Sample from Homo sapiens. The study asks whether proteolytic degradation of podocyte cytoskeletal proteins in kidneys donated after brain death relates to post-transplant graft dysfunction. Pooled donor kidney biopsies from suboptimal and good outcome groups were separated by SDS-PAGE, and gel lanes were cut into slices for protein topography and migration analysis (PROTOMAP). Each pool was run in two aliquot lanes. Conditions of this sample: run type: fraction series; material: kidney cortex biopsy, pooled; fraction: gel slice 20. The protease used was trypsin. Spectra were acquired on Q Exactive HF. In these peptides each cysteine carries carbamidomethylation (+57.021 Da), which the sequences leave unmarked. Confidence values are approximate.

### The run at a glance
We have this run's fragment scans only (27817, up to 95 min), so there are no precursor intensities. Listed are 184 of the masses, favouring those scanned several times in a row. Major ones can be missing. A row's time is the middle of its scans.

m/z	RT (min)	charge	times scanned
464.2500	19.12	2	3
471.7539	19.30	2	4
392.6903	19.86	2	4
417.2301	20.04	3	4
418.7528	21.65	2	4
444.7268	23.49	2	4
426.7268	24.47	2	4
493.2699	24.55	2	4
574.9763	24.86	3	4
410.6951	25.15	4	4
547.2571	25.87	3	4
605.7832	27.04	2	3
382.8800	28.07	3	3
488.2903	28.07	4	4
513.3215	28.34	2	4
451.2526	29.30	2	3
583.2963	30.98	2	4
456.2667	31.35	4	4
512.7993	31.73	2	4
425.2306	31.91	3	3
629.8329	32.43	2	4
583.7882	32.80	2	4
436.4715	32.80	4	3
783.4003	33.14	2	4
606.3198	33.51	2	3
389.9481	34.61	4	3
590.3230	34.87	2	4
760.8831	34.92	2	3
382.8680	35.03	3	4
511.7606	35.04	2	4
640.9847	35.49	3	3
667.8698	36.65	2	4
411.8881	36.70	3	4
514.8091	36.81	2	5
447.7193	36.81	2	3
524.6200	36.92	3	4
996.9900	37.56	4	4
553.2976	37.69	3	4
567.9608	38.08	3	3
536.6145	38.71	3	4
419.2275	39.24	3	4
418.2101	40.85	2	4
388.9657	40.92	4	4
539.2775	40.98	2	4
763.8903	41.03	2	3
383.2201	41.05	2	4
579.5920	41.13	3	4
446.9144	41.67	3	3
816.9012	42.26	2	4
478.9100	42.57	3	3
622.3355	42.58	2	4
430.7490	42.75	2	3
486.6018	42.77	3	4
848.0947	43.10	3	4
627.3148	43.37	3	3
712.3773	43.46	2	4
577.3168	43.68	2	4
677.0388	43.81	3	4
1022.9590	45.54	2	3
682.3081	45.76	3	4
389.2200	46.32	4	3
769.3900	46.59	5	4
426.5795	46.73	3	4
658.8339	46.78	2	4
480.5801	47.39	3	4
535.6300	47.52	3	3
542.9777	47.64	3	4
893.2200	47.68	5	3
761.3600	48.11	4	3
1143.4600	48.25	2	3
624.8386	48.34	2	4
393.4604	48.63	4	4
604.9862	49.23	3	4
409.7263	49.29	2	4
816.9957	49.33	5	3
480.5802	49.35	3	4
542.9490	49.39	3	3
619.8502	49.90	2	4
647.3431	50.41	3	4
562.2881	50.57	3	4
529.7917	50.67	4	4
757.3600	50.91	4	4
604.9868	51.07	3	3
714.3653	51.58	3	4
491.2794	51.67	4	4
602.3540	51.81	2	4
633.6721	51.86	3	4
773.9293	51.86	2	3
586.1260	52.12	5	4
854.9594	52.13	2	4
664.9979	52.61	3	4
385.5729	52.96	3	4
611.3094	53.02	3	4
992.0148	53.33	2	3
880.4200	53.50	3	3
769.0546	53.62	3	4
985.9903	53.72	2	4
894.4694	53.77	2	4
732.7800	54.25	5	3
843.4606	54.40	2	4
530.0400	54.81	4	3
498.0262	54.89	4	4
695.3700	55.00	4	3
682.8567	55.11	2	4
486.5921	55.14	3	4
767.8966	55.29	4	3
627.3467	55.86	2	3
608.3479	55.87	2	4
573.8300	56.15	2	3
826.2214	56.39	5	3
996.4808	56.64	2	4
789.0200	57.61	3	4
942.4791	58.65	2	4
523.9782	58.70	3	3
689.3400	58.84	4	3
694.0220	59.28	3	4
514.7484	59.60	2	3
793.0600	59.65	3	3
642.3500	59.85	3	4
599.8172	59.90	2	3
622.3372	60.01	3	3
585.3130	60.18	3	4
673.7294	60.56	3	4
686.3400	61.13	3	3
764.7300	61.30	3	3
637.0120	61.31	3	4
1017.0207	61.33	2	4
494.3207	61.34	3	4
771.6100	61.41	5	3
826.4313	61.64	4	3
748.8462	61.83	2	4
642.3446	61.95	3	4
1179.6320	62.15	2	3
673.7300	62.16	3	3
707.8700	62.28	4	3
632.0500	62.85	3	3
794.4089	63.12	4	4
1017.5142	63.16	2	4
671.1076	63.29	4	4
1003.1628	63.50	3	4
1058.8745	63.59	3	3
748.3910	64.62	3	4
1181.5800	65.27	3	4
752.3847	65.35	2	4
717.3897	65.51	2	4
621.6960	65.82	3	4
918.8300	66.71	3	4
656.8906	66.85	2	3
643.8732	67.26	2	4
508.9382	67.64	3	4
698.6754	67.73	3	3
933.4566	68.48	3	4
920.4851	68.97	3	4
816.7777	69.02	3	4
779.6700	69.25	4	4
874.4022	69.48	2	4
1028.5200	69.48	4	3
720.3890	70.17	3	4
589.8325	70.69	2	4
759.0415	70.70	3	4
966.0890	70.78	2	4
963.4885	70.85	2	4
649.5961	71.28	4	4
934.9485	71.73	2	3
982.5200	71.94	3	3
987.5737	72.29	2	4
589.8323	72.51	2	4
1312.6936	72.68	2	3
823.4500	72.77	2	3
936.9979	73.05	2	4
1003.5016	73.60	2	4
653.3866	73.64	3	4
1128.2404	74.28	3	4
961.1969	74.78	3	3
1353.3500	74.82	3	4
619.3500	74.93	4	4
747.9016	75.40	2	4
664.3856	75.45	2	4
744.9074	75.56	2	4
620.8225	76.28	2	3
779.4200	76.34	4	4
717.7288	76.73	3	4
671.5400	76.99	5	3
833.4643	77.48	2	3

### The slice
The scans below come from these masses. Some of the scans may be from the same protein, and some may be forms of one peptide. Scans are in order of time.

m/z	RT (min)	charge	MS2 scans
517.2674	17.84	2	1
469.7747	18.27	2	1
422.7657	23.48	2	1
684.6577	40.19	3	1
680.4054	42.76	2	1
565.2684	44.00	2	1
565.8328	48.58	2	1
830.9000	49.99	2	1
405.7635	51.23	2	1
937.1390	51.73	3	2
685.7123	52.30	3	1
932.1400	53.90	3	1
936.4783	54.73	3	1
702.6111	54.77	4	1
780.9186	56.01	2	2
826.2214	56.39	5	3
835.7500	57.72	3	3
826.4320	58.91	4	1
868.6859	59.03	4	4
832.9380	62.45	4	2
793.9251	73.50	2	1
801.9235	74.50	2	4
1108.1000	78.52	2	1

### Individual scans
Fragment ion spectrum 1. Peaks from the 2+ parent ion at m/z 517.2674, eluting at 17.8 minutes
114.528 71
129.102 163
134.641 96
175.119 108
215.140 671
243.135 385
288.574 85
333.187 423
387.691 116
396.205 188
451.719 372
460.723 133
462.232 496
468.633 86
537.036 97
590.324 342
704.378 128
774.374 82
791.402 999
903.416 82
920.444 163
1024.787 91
Putative peptide: LESNKEGTR
Conf.: very high, 99%
From: Ubiquitin-fold modifier-conjugating enzyme 1 (UFC1, Q9Y3C8)
Peak identities:
y7 791.402
a2 215.140
y4 462.232
y3 333.187
b2 243.135
y8-18^2+ 451.719
y5 590.324
y7^2+ 396.205
y8 920.444
y8^2+ 460.723
y6 704.378
y7-17^2+ 387.691
y1 175.119
y7-17 774.374
y8-17 903.416

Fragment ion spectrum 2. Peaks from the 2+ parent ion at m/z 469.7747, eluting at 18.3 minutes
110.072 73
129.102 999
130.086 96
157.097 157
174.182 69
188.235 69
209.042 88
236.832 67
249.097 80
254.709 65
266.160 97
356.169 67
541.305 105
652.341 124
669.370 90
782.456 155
Putative peptide: GVIQHKEK
Conf.: high, 90%
From: Ubiquitin-fold modifier-conjugating enzyme 1 (UFC1, Q9Y3C8)
Peak identities:
a2 129.102
b2 157.097
y6 782.456
y5-17 652.341
y4 541.305
HK internal 266.160
y1-17 130.086
y5 669.370
H immonium 110.072

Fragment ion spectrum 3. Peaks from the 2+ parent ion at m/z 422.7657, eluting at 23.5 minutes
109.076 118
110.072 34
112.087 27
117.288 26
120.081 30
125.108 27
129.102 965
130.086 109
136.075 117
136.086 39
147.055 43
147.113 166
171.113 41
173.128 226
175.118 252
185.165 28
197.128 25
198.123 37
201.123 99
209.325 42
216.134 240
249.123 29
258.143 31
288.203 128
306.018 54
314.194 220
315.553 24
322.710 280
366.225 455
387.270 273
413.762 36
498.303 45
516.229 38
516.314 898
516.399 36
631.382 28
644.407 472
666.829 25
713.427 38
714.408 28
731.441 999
Putative peptide: ISKEVIR
Conf.: very high, 99%
From: Enoyl-CoA delta isomerase 2 (ECI2, O75521)
Peak identities:
y6 731.441
y4 516.314
y5 644.407
y6^2+ 366.225
y5^2+ 322.710
y3 387.270
y1 175.118
SK internal 216.134
a2 173.128
y5-17^2+ 314.194
y2 288.203
b2 201.123
y4-18 498.303
y6-18 713.427
SK-18 internal 198.123
prec-18^2+ 413.762
KE internal 258.143
y6-17 714.408
R-17 immonium 112.087

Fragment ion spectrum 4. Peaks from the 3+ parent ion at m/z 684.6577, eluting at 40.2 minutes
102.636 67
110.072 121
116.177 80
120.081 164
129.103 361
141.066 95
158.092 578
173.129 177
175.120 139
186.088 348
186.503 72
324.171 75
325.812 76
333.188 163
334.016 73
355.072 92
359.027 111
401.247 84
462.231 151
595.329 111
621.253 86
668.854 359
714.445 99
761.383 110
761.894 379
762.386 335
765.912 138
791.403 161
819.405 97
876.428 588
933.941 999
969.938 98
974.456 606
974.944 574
Relative to scan 1, this peptide measures about 1018.43 Da heavier. Recurring here: scan 1's y1, y3, y4 and y7.
Putative peptide: NADNDWFRLESNKEGTR
Conf.: very high, 99%
From: Ubiquitin-fold modifier-conjugating enzyme 1 (UFC1, Q9Y3C8)
Peak identities:
y15^2+ 933.941
y14^2+ 876.428
a2 158.092
y12^2+ 761.894
y11^2+ 668.854
b2 186.088
F immonium 120.081
y3 333.188
y7 791.403
y4 462.231
y1 175.120
y13^2+ 819.405

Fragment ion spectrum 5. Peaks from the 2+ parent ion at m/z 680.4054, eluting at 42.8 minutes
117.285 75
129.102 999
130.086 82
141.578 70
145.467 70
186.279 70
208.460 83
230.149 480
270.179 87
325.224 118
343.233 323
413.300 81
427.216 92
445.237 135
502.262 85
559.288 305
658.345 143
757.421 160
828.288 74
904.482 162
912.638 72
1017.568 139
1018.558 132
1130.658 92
Putative peptide: TKIIFVVGGPGSGK
Conf.: very high, 99%
From: Adenylate kinase isoenzyme 1 (AK1, P00568)
Peak identities:
y1-18 129.102
b2 230.149
b3 343.233
y7 559.288
y10 904.482
y9 757.421
y8 658.345
y11 1017.568
y5 445.237
b3-18 325.224
y12 1130.658
y6 502.262
y1-17 130.086

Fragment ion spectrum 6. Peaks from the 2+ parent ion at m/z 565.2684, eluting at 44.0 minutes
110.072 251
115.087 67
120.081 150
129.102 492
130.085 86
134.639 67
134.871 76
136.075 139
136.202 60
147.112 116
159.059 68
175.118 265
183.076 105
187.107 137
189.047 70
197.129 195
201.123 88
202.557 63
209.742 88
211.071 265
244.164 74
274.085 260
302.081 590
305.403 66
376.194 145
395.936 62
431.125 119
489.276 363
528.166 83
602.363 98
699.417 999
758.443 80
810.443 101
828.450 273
Putative peptide: [Delta:H(2)C(2)]-CDEPILSNR
Conf.: high, 90%
From: Phosphatidylethanolamine-binding protein 1 (PEBP1, P30086)
Peak identities:
y6 699.417
b2 302.081
y4 489.276
y7 828.450
y1 175.118
a2 274.085
y3 376.194
b3 431.125
y7-18 810.443
y5 602.363
LS internal 201.123
b4 528.166
a1 159.059

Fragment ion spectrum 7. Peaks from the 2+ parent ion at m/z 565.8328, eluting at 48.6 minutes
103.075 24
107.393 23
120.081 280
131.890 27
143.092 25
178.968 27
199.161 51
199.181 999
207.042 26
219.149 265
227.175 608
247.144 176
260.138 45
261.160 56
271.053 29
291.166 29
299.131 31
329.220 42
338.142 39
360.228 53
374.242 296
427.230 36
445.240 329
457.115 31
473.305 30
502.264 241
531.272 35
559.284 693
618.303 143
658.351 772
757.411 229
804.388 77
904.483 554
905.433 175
Compared with scan 5, this peptide measures about 229.15 Da lighter. The peaks in common include scan 5's y5, y6, y7, y8, y9 and y10.
Putative peptide: IIFVVGGPGSGK
Conf.: very high, 99%
From: Adenylate kinase isoenzyme 1 (AK1, P00568)
Peak identities:
a2 199.181
y8 658.351
y7 559.284
b2 227.175
y10 904.483
y5 445.240
b3 374.242
F immonium 120.081
FV-28 internal 219.149
y6 502.264
y9 757.411
FV internal 247.144
IF internal 261.160
IFV internal 360.228
y5-18 427.230
b4 473.305
y3 291.166

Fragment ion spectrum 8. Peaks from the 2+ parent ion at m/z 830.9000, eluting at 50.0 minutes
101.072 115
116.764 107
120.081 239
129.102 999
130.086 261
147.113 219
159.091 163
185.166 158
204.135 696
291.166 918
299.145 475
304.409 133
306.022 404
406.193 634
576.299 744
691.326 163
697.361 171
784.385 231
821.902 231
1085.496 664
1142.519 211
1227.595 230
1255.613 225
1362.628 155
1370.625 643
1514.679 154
Putative peptide: [Formyl]-NRPTSISWDGLDSGK
Conf.: moderate, 80%
Competing matches: another sequence or form [very low, 20%]
From: Phosphatidylethanolamine-binding protein 1 (PEBP1, P30086), if the peptide is right
Peak identities:
y1-18 129.102
y3 291.166
y6 576.299
y2 204.135
b9 1085.496
b12 1370.625
y4 406.193
b2 299.145
y1-17 130.086
prec-18^2+ 821.902
b7 784.385
b11 1255.613
y1 147.113
b10 1142.519
b6 697.361
y7 691.326
W immonium 159.091
y13 1362.628
b14 1514.679

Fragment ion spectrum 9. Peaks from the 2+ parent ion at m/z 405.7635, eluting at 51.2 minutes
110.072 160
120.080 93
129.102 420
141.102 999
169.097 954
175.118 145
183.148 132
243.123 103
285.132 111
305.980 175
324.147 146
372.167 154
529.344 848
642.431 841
Putative peptide: APLQLLR
Conf.: high, 95%
From: Coiled-coil domain-containing protein 188 (CCDC188, H7C350)
Peak identities:
a2 141.102
b2 169.097
y4 529.344
y5 642.431
y1 175.118

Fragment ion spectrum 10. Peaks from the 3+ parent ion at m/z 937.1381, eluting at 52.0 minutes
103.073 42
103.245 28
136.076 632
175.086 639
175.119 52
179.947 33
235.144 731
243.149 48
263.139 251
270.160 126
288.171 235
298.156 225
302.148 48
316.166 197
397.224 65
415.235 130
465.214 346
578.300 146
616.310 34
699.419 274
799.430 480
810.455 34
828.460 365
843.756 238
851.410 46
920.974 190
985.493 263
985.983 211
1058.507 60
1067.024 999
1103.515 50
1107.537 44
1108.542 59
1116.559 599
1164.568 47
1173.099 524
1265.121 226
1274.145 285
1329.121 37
Against scan 6, the neutral mass is about 1679.87 Da heavier. Shared peaks include scan 6's y1, y6 and y7.
Putative peptide: YVW[Oxidation]LVYEQDRPLKCDEPILSNR
Conf.: high, 90%
From: Phosphatidylethanolamine-binding protein 1 (PEBP1, P30086)
Peak identities:
y17^2+ 1067.024
a2 235.144
Y immonium 136.076
y18^2+ 1116.559
y19^2+ 1173.099
y13^2+ 799.430
y7 828.460
b3 465.214
y20^2+ 1274.145
y6 699.419
y16^2+ 985.493
b2 263.139
W[Oxidation]L-28 internal 288.171
W[Oxidation]L internal 316.166
y15^2+ 920.974
b4 578.300
VW[Oxidation]L internal 415.235
y17-17^2+ 1058.507
y1 175.119
y9 1103.515
VW[Oxidation] internal 302.148
y10^2+ 616.310
y7-18 810.455

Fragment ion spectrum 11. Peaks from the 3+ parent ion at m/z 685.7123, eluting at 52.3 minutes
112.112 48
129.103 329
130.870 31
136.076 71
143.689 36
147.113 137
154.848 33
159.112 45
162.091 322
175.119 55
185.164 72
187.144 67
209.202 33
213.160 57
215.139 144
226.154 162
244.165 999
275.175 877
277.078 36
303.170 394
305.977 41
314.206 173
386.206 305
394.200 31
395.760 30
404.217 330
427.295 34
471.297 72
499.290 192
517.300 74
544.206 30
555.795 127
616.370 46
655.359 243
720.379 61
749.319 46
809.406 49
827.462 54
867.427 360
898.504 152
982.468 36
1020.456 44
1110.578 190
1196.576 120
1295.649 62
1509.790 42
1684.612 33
Putative peptide: [Delta:H(2)C(2)]-LYTLVLTDPDAPSRKDPK
Conf.: high, 85%
Competing matches: another sequence or form [very low, 15%]
From: Phosphatidylethanolamine-binding protein 1 (PEBP1, P30086)
Peak identities:
y2 244.165
a2 275.175
b2 303.170
b3 404.217
y1-18 129.103
b3-18 386.206
b4-18 499.290
y10 1110.578
TLV internal 314.206
y2-18 226.154
y8 898.504
TL internal 215.139
y1 147.113
y10^2+ 555.795
b4 517.300
LV-28 internal 185.164
Y immonium 136.076
TL-28 internal 187.144
y13^2+ 720.379
LV internal 213.160
y7 827.462
a1 112.112
b5 616.370

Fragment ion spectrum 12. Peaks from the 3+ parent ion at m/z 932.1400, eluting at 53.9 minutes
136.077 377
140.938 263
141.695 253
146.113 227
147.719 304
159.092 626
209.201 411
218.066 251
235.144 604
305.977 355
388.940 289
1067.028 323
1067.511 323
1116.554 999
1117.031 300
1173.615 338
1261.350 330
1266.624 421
Putative peptide: YVWLVYEQDRPLKCDEPILSNR isolated at M+1
Conf.: low, 45%
Competing matches: YVWLVYEQDRPLKCDEPILSN[Deamidated]R [very low, 10%]; another sequence or form [low, 45%]
From: Phosphatidylethanolamine-binding protein 1 (PEBP1, P30086), if the peptide is right
Peak identities (top candidate):
y18^2+ 1116.554
W immonium 159.092
a2 235.144
Y immonium 136.077
y17^2+ 1067.028

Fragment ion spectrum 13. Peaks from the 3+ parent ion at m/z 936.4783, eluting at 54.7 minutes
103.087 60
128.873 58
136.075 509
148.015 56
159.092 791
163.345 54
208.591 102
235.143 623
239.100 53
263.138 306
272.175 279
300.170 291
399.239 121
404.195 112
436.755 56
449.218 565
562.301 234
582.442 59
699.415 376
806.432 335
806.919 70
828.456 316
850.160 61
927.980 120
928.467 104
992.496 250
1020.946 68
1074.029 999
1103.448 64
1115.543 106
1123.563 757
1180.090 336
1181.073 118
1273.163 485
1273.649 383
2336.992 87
Putative peptide: YVWLVYEQDR[Methyl]PLKCDEPILSNR
Conf.: very low, 20%
Competing matches: YVWLVYEQDRPLKCD[Methyl]EPILSNR [very low, 15%]; another sequence or form [moderate, 65%]
The peaks do not settle the modification site.
From: Phosphatidylethanolamine-binding protein 1 (PEBP1, P30086), if the peptide is right
Peak identities (top candidate):
y17^2+ 1074.029
W immonium 159.092
y18^2+ 1123.563
a2 235.143
b3 449.218
Y immonium 136.075
y6 699.415
y13^2+ 806.432
y7 828.456
b2 263.138
WL internal 300.170
WL-28 internal 272.175
y16^2+ 992.496
b4 562.301
VWL internal 399.239
y15^2+ 927.980

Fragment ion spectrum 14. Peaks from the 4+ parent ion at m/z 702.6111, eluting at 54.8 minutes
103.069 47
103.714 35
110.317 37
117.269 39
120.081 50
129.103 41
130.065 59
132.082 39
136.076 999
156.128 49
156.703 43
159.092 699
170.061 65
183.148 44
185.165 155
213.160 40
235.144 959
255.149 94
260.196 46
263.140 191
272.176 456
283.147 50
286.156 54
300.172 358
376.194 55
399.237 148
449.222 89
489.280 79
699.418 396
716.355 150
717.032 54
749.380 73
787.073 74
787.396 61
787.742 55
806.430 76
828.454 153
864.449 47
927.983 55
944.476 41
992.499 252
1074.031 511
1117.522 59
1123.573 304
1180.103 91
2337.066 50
Putative peptide: no confident match

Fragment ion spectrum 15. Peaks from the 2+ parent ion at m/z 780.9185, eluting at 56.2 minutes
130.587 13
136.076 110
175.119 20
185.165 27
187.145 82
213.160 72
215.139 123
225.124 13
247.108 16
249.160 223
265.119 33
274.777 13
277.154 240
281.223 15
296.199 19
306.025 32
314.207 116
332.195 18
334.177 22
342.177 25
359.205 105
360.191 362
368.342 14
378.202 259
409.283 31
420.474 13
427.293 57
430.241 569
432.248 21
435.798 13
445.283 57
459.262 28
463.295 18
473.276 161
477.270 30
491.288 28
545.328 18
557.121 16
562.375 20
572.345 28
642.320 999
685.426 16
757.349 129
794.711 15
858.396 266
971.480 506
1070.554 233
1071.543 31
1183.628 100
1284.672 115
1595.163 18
Putative peptide: LYTLVLTDPDAPSR
Conf.: very high, 99%
From: Phosphatidylethanolamine-binding protein 1 (PEBP1, P30086)
Peak identities:
y6 642.320
y4 430.241
y9 971.480
b3-18 360.191
y8 858.396
b3 378.202
b2 277.154
y10 1070.554
a2 249.160
b4-18 473.276
y7 757.349
TL internal 215.139
TLV internal 314.207
y12 1284.672
Y immonium 136.076
y3 359.205
y11 1183.628
TL-28 internal 187.145
LV internal 213.160
TLVL internal 427.293
YT internal 265.119
YTLV internal 477.270
b4 491.288
b5-18 572.345
LV-28 internal 185.165
y3-17 342.177
y1 175.119
TLV-18 internal 296.199
a4 463.295
b6-18 685.426
YT-18 internal 247.108

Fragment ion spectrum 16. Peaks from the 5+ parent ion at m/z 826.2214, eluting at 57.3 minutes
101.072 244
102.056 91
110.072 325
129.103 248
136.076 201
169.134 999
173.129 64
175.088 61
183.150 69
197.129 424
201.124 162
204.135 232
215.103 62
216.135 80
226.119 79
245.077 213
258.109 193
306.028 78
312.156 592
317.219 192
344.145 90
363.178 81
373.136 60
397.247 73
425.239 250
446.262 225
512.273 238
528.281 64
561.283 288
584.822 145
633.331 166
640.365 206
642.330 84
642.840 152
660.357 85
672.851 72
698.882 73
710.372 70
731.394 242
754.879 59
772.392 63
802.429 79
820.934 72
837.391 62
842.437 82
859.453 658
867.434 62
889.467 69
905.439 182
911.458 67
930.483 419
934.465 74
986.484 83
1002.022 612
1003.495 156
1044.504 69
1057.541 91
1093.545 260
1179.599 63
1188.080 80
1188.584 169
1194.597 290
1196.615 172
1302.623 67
Putative peptide: PVDLSKW[Oxidation]SGPLSLQEVDEQPQHPLHVTYAGAAVDELGK
Conf.: moderate, 75%
Competing matches: another sequence or form [very low, 25%]
From: Phosphatidylethanolamine-binding protein 1 (PEBP1, P30086), if the peptide is right
Peak identities:
a2 169.134
y9 859.453
y19^2+ 1002.022
b3 312.156
b2 197.129
y10 930.483
H immonium 110.072
y12 1194.597
y5 561.283
y11 1093.545
b4 425.239
y1-18 129.103
Q immonium 101.072
y7 731.394
b5 512.273
y2 204.135
y4 446.262
DE internal 245.077
b6 640.365
Y immonium 136.076
QE internal 258.109
y3 317.219
b11 1196.615
y22^2+ 13C 1188.584
b12-18^2+ 633.331
LS internal 201.124
y20-17^2+ 1057.541
E immonium 102.056
EVD internal 344.145
y6 660.357
b12^2+ 642.330
b9 986.484
b7 842.437
PQH internal 363.178
y22^2+ 1188.080
SK internal 216.135
y8 802.429
QP internal 226.119
b17^2+ 934.465
b13^2+ 698.882
a4 397.247
y16^2+ 820.934
PQHPLH internal 710.372
y17^2+ 889.467
b8-18 911.458
LS-28 internal 173.129
b11-17 1179.599
VD internal 215.103
DEQ internal 373.136

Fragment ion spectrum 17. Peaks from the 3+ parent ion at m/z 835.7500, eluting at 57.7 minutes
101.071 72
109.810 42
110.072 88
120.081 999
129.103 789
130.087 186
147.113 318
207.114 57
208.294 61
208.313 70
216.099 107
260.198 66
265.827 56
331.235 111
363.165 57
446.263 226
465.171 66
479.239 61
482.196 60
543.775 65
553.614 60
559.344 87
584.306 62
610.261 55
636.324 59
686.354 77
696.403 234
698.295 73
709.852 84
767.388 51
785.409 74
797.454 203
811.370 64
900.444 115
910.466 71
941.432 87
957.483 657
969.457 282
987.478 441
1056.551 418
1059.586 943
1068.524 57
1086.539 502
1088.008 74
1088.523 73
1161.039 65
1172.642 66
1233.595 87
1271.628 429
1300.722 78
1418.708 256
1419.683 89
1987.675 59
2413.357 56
Putative peptide: KVNAEGSVDSVFSQVCTHLDALK isolated at M+1
Conf.: high, 90%
From: Adenylate kinase isoenzyme 1 (AK1, P00568)
Peak identities:
F immonium 120.081
y1-18 129.103
y8 957.483
b11 1086.539
b10 987.478
y11 1271.628
y9 1056.551
y1 147.113
b10-18 969.457
y12 1418.708
y6 696.403
y4 446.263
y7 797.454
y1-17 130.087
b9 900.444
y3 331.235
SQ internal 216.099
H immonium 110.072
b12 1233.595
y5 559.344
y12^2+ 709.852
b7 686.354
b8 785.409
Q immonium 101.071
y2 260.198
b11^2+ 543.775
y8^2+ 479.239
y11^2+ 636.324
FSQ internal 363.165
b11-18 1068.524

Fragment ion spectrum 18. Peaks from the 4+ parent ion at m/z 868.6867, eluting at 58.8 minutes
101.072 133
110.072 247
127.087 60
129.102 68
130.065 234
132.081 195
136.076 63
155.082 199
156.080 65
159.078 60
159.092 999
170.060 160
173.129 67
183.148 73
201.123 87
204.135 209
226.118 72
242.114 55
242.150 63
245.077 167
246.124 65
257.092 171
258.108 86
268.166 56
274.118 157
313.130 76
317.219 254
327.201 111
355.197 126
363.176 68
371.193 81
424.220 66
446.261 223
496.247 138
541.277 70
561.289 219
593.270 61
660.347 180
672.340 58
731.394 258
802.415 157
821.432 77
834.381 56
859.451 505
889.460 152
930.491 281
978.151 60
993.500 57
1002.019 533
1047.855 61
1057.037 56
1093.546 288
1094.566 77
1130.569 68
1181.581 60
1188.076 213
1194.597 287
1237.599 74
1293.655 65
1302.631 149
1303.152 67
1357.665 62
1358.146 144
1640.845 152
Putative peptide: WSGPLSLQEVDEQPQHPLHVTYAGAAVDELGK
Conf.: very high, 99%
From: Phosphatidylethanolamine-binding protein 1 (PEBP1, P30086)
Peak identities:
W immonium 159.092
y19^2+ 1002.019
y9 859.451
y11 1093.546
y12 1194.597
y10 930.491
y7 731.394
y3 317.219
H immonium 110.072
y4 446.261
y5 561.289
y22^2+ 1188.076
y2 204.135
GP internal 155.082
y6 660.347
DE internal 245.077
y8 802.415
b2 274.118
y16 1640.845
y17^2+ 889.460
Q immonium 101.072
SGPL internal 355.197
LS internal 201.123
QE internal 258.108
LQE internal 371.193
b3-18 313.130
y23^2+ 1237.599
QP internal 226.118
b5 541.277
PQH internal 363.176
y21^2+ 1130.569
y1-18 129.102
LS-28 internal 173.129
y13 1293.655
a2 246.124
LQ internal 242.150
Y immonium 136.076
y25-17^2+ 1357.665
y29^3+ 1047.855
GP-28 internal 127.087
b21-17^2+ 1181.581
y19-17^2+ 993.500
GPL internal 268.166
y20-18^2+ 1057.037
SGP internal 242.114

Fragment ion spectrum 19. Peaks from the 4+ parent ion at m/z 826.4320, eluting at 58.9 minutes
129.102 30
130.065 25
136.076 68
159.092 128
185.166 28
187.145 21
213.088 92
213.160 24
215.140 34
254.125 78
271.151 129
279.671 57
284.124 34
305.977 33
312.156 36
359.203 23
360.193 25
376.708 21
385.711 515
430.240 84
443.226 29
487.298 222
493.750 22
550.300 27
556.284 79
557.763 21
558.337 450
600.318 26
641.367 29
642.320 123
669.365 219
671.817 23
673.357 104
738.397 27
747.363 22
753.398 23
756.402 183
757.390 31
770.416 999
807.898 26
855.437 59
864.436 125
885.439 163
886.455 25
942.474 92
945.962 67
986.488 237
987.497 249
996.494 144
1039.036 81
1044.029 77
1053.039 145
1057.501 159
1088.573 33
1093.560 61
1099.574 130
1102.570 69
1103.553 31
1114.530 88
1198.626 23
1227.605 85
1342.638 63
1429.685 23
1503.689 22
Putative peptide: NRPTSISWDGLDSGKLYTLVLTDPDAPSRK
Conf.: very high, 99%
From: Phosphatidylethanolamine-binding protein 1 (PEBP1, P30086)
Peak identities:
y7 770.416
y7^2+ 385.711
y5 558.337
b18-18^2+ 987.497
y9 986.488
y4 487.298
b6 669.365
b7 756.402
y8 885.439
b9 1057.501
b19^2+ 1053.039
b18^2+ 996.494
y10 1099.574
b2 271.151
W immonium 159.092
b16^2+ 864.436
y6 673.357
b8 942.474
DP internal 213.088
b10 1114.530
b11 1227.605
b5 556.284
b2-17 254.125
b19-18^2+ 1044.029
b20^2+ 1102.570
Y immonium 136.076
b17^2+ 945.962
b12 1342.638
b20-18^2+ 1093.560
b16-18^2+ 855.437
y5^2+ 279.671
PDA internal 284.124
TL internal 215.140
y1-18 129.102
y8^2+ 443.226
LV-28 internal 185.166
y10^2+ 550.300
b7-18 738.397
b15^2+ 807.898
LV internal 213.160
b12^2+ 671.817
b13 1429.685
y11 1198.626
y7-17 753.398
y9^2+ 493.750
y7-18^2+ 376.708
b10^2+ 557.763
TL-28 internal 187.145

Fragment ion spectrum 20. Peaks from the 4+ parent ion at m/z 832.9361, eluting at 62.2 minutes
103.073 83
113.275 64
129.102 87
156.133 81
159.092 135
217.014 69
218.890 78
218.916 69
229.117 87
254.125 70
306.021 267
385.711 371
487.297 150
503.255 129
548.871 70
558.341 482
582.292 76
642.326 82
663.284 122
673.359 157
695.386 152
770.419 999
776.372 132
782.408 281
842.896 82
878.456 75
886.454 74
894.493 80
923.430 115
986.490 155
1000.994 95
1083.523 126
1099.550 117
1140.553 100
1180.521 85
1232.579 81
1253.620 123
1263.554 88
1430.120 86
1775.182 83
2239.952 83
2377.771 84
Putative peptide: unassigned

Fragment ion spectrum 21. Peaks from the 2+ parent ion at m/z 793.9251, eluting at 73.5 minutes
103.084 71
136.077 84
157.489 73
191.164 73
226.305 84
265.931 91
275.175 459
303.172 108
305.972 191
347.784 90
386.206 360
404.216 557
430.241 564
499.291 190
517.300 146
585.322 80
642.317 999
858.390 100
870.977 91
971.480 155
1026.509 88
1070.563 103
Against scan 15, this peptide measures about 26.01 Da heavier. Recurring here: that scan's y4, y6, y8, y9 and y10. Shifted by that mass: scan 15's b2 to 303.172, b3 to 404.216, b4 to 517.300.
Putative peptide: [Delta:H(2)C(2)]-LYTLVLTDPDAPSR
Conf.: high, 90%
From: Phosphatidylethanolamine-binding protein 1 (PEBP1, P30086)
Peak identities:
y6 642.317
y4 430.241
b3 404.216
a2 275.175
b3-18 386.206
b4-18 499.291
y9 971.480
b4 517.300
b2 303.172
y10 1070.563
y8 858.390
Y immonium 136.077

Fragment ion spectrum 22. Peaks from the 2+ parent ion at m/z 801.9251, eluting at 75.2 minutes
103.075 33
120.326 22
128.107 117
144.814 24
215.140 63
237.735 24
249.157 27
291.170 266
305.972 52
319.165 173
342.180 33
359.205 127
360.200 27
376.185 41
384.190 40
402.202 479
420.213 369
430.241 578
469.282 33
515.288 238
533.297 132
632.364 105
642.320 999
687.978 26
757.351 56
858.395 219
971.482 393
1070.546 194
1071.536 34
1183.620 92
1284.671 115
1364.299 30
Relative to scan 15, the neutral mass is about 42.01 Da heavier. The peaks in common include scan 15's y3, y4, y6, y7, y8, y9, y10 and y12. Shifted by that mass: scan 15's b2 to 319.165, b3 to 420.213, b4 to 533.297.
Putative peptide: [Acetyl]-LYTLVLTDPDAPSR
Conf.: high, 85%
Competing matches: another sequence or form [very low, 15%]
From: Phosphatidylethanolamine-binding protein 1 (PEBP1, P30086)
Peak identities:
y6 642.320
y4 430.241
b3-18 402.202
y9 971.482
b3 420.213
a2 291.170
b4-18 515.288
y8 858.395
y10 1070.546
b2 319.165
b4 533.297
y3 359.205
a1 128.107
y12 1284.671
b5 632.364
TL internal 215.140
y7 757.351
y3-17 342.180

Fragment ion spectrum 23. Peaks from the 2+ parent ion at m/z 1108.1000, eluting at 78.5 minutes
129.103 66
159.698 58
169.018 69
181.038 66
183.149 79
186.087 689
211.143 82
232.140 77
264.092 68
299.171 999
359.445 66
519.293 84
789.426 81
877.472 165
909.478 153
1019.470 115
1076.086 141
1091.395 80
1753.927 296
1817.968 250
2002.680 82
Putative peptide: GQLVPLETVLDM[Oxidation]LRDAMVAK
Conf.: low, 50%
Competing matches: GQLVPLETVLDMLRDAM[Oxidation]VAK [very low, 5%]; another sequence or form [low, 45%]
The peaks do not settle the modification site.
From: Adenylate kinase isoenzyme 1 (AK1, P00568), if the peptide is right
Peak identities (top candidate):
b3 299.171
b2 186.087
y16^2+ 909.478
y5 519.293
PL internal 211.143
PL-28 internal 183.149
y1-18 129.103

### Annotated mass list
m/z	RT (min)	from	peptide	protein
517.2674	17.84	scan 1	LESNKEGTR	UFC1
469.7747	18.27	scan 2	GVIQHKEK	UFC1
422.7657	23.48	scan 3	ISKEVIR	ECI2
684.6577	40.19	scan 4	NADNDWFRLESNKEGTR	UFC1
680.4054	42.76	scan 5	TKIIFVVGGPGSGK	AK1
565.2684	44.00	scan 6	[Delta:H(2)C(2)]-CDEPILSNR	PEBP1
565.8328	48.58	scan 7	IIFVVGGPGSGK	AK1
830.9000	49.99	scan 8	[Formyl]-NRPTSISWDGLDSGK (uncertain)	PEBP1, if the peptide is right
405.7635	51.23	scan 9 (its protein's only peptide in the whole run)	APLQLLR	CCDC188 (rests on one peptide)
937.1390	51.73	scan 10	YVW[Oxidation]LVYEQDRPLKCDEPILSNR	PEBP1
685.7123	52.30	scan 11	[Delta:H(2)C(2)]-LYTLVLTDPDAPSRKDPK	PEBP1
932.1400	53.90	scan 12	YVWLVYEQDRPLKCDEPILSNR isolated at M+1 (only a guess)	PEBP1, if the peptide is right
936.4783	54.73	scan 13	YVWLVYEQDR[Methyl]PLKCDEPILSNR (only a guess)	PEBP1, if the peptide is right
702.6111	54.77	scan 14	unknown	-
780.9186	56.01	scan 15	LYTLVLTDPDAPSR	PEBP1
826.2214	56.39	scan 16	PVDLSKW[Oxidation]SGPLSLQEVDEQPQHPLHVTYAGAAVDELGK (uncertain)	PEBP1, if the peptide is right
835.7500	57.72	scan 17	KVNAEGSVDSVFSQVCTHLDALK isolated at M+1	AK1
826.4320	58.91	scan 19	NRPTSISWDGLDSGKLYTLVLTDPDAPSRK	PEBP1
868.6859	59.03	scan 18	WSGPLSLQEVDEQPQHPLHVTYAGAAVDELGK	PEBP1
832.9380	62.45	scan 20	unknown	-
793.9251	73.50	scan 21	[Delta:H(2)C(2)]-LYTLVLTDPDAPSR	PEBP1
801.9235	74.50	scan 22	[Acetyl]-LYTLVLTDPDAPSR	PEBP1
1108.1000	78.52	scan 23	GQLVPLETVLDM[Oxidation]LRDAMVAK (uncertain)	AK1, if the peptide is right

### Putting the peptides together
- Scans 1, 2 and 4: 3 peptides of Ubiquitin-fold modifier-conjugating enzyme 1 (UFC1, Q9Y3C8). These scans cover residues 48-64 and 157-164 of its 167 residues.
- Scans 5, 7 and 17: 3 peptides of Adenylate kinase isoenzyme 1 (AK1, P00568). These scans cover residues 8-21 and 172-194 of its 194 residues. Scan 23 may belong here too.
- Scans 6, 10, 11, 15, 18, 19, 21 and 22: 6 peptides of Phosphatidylethanolamine-binding protein 1 (PEBP1, P30086). These scans cover residues 8-39, 48-80 and 120-141 of its 187 residues. Scans 8, 12, 13 and 16 may belong here too.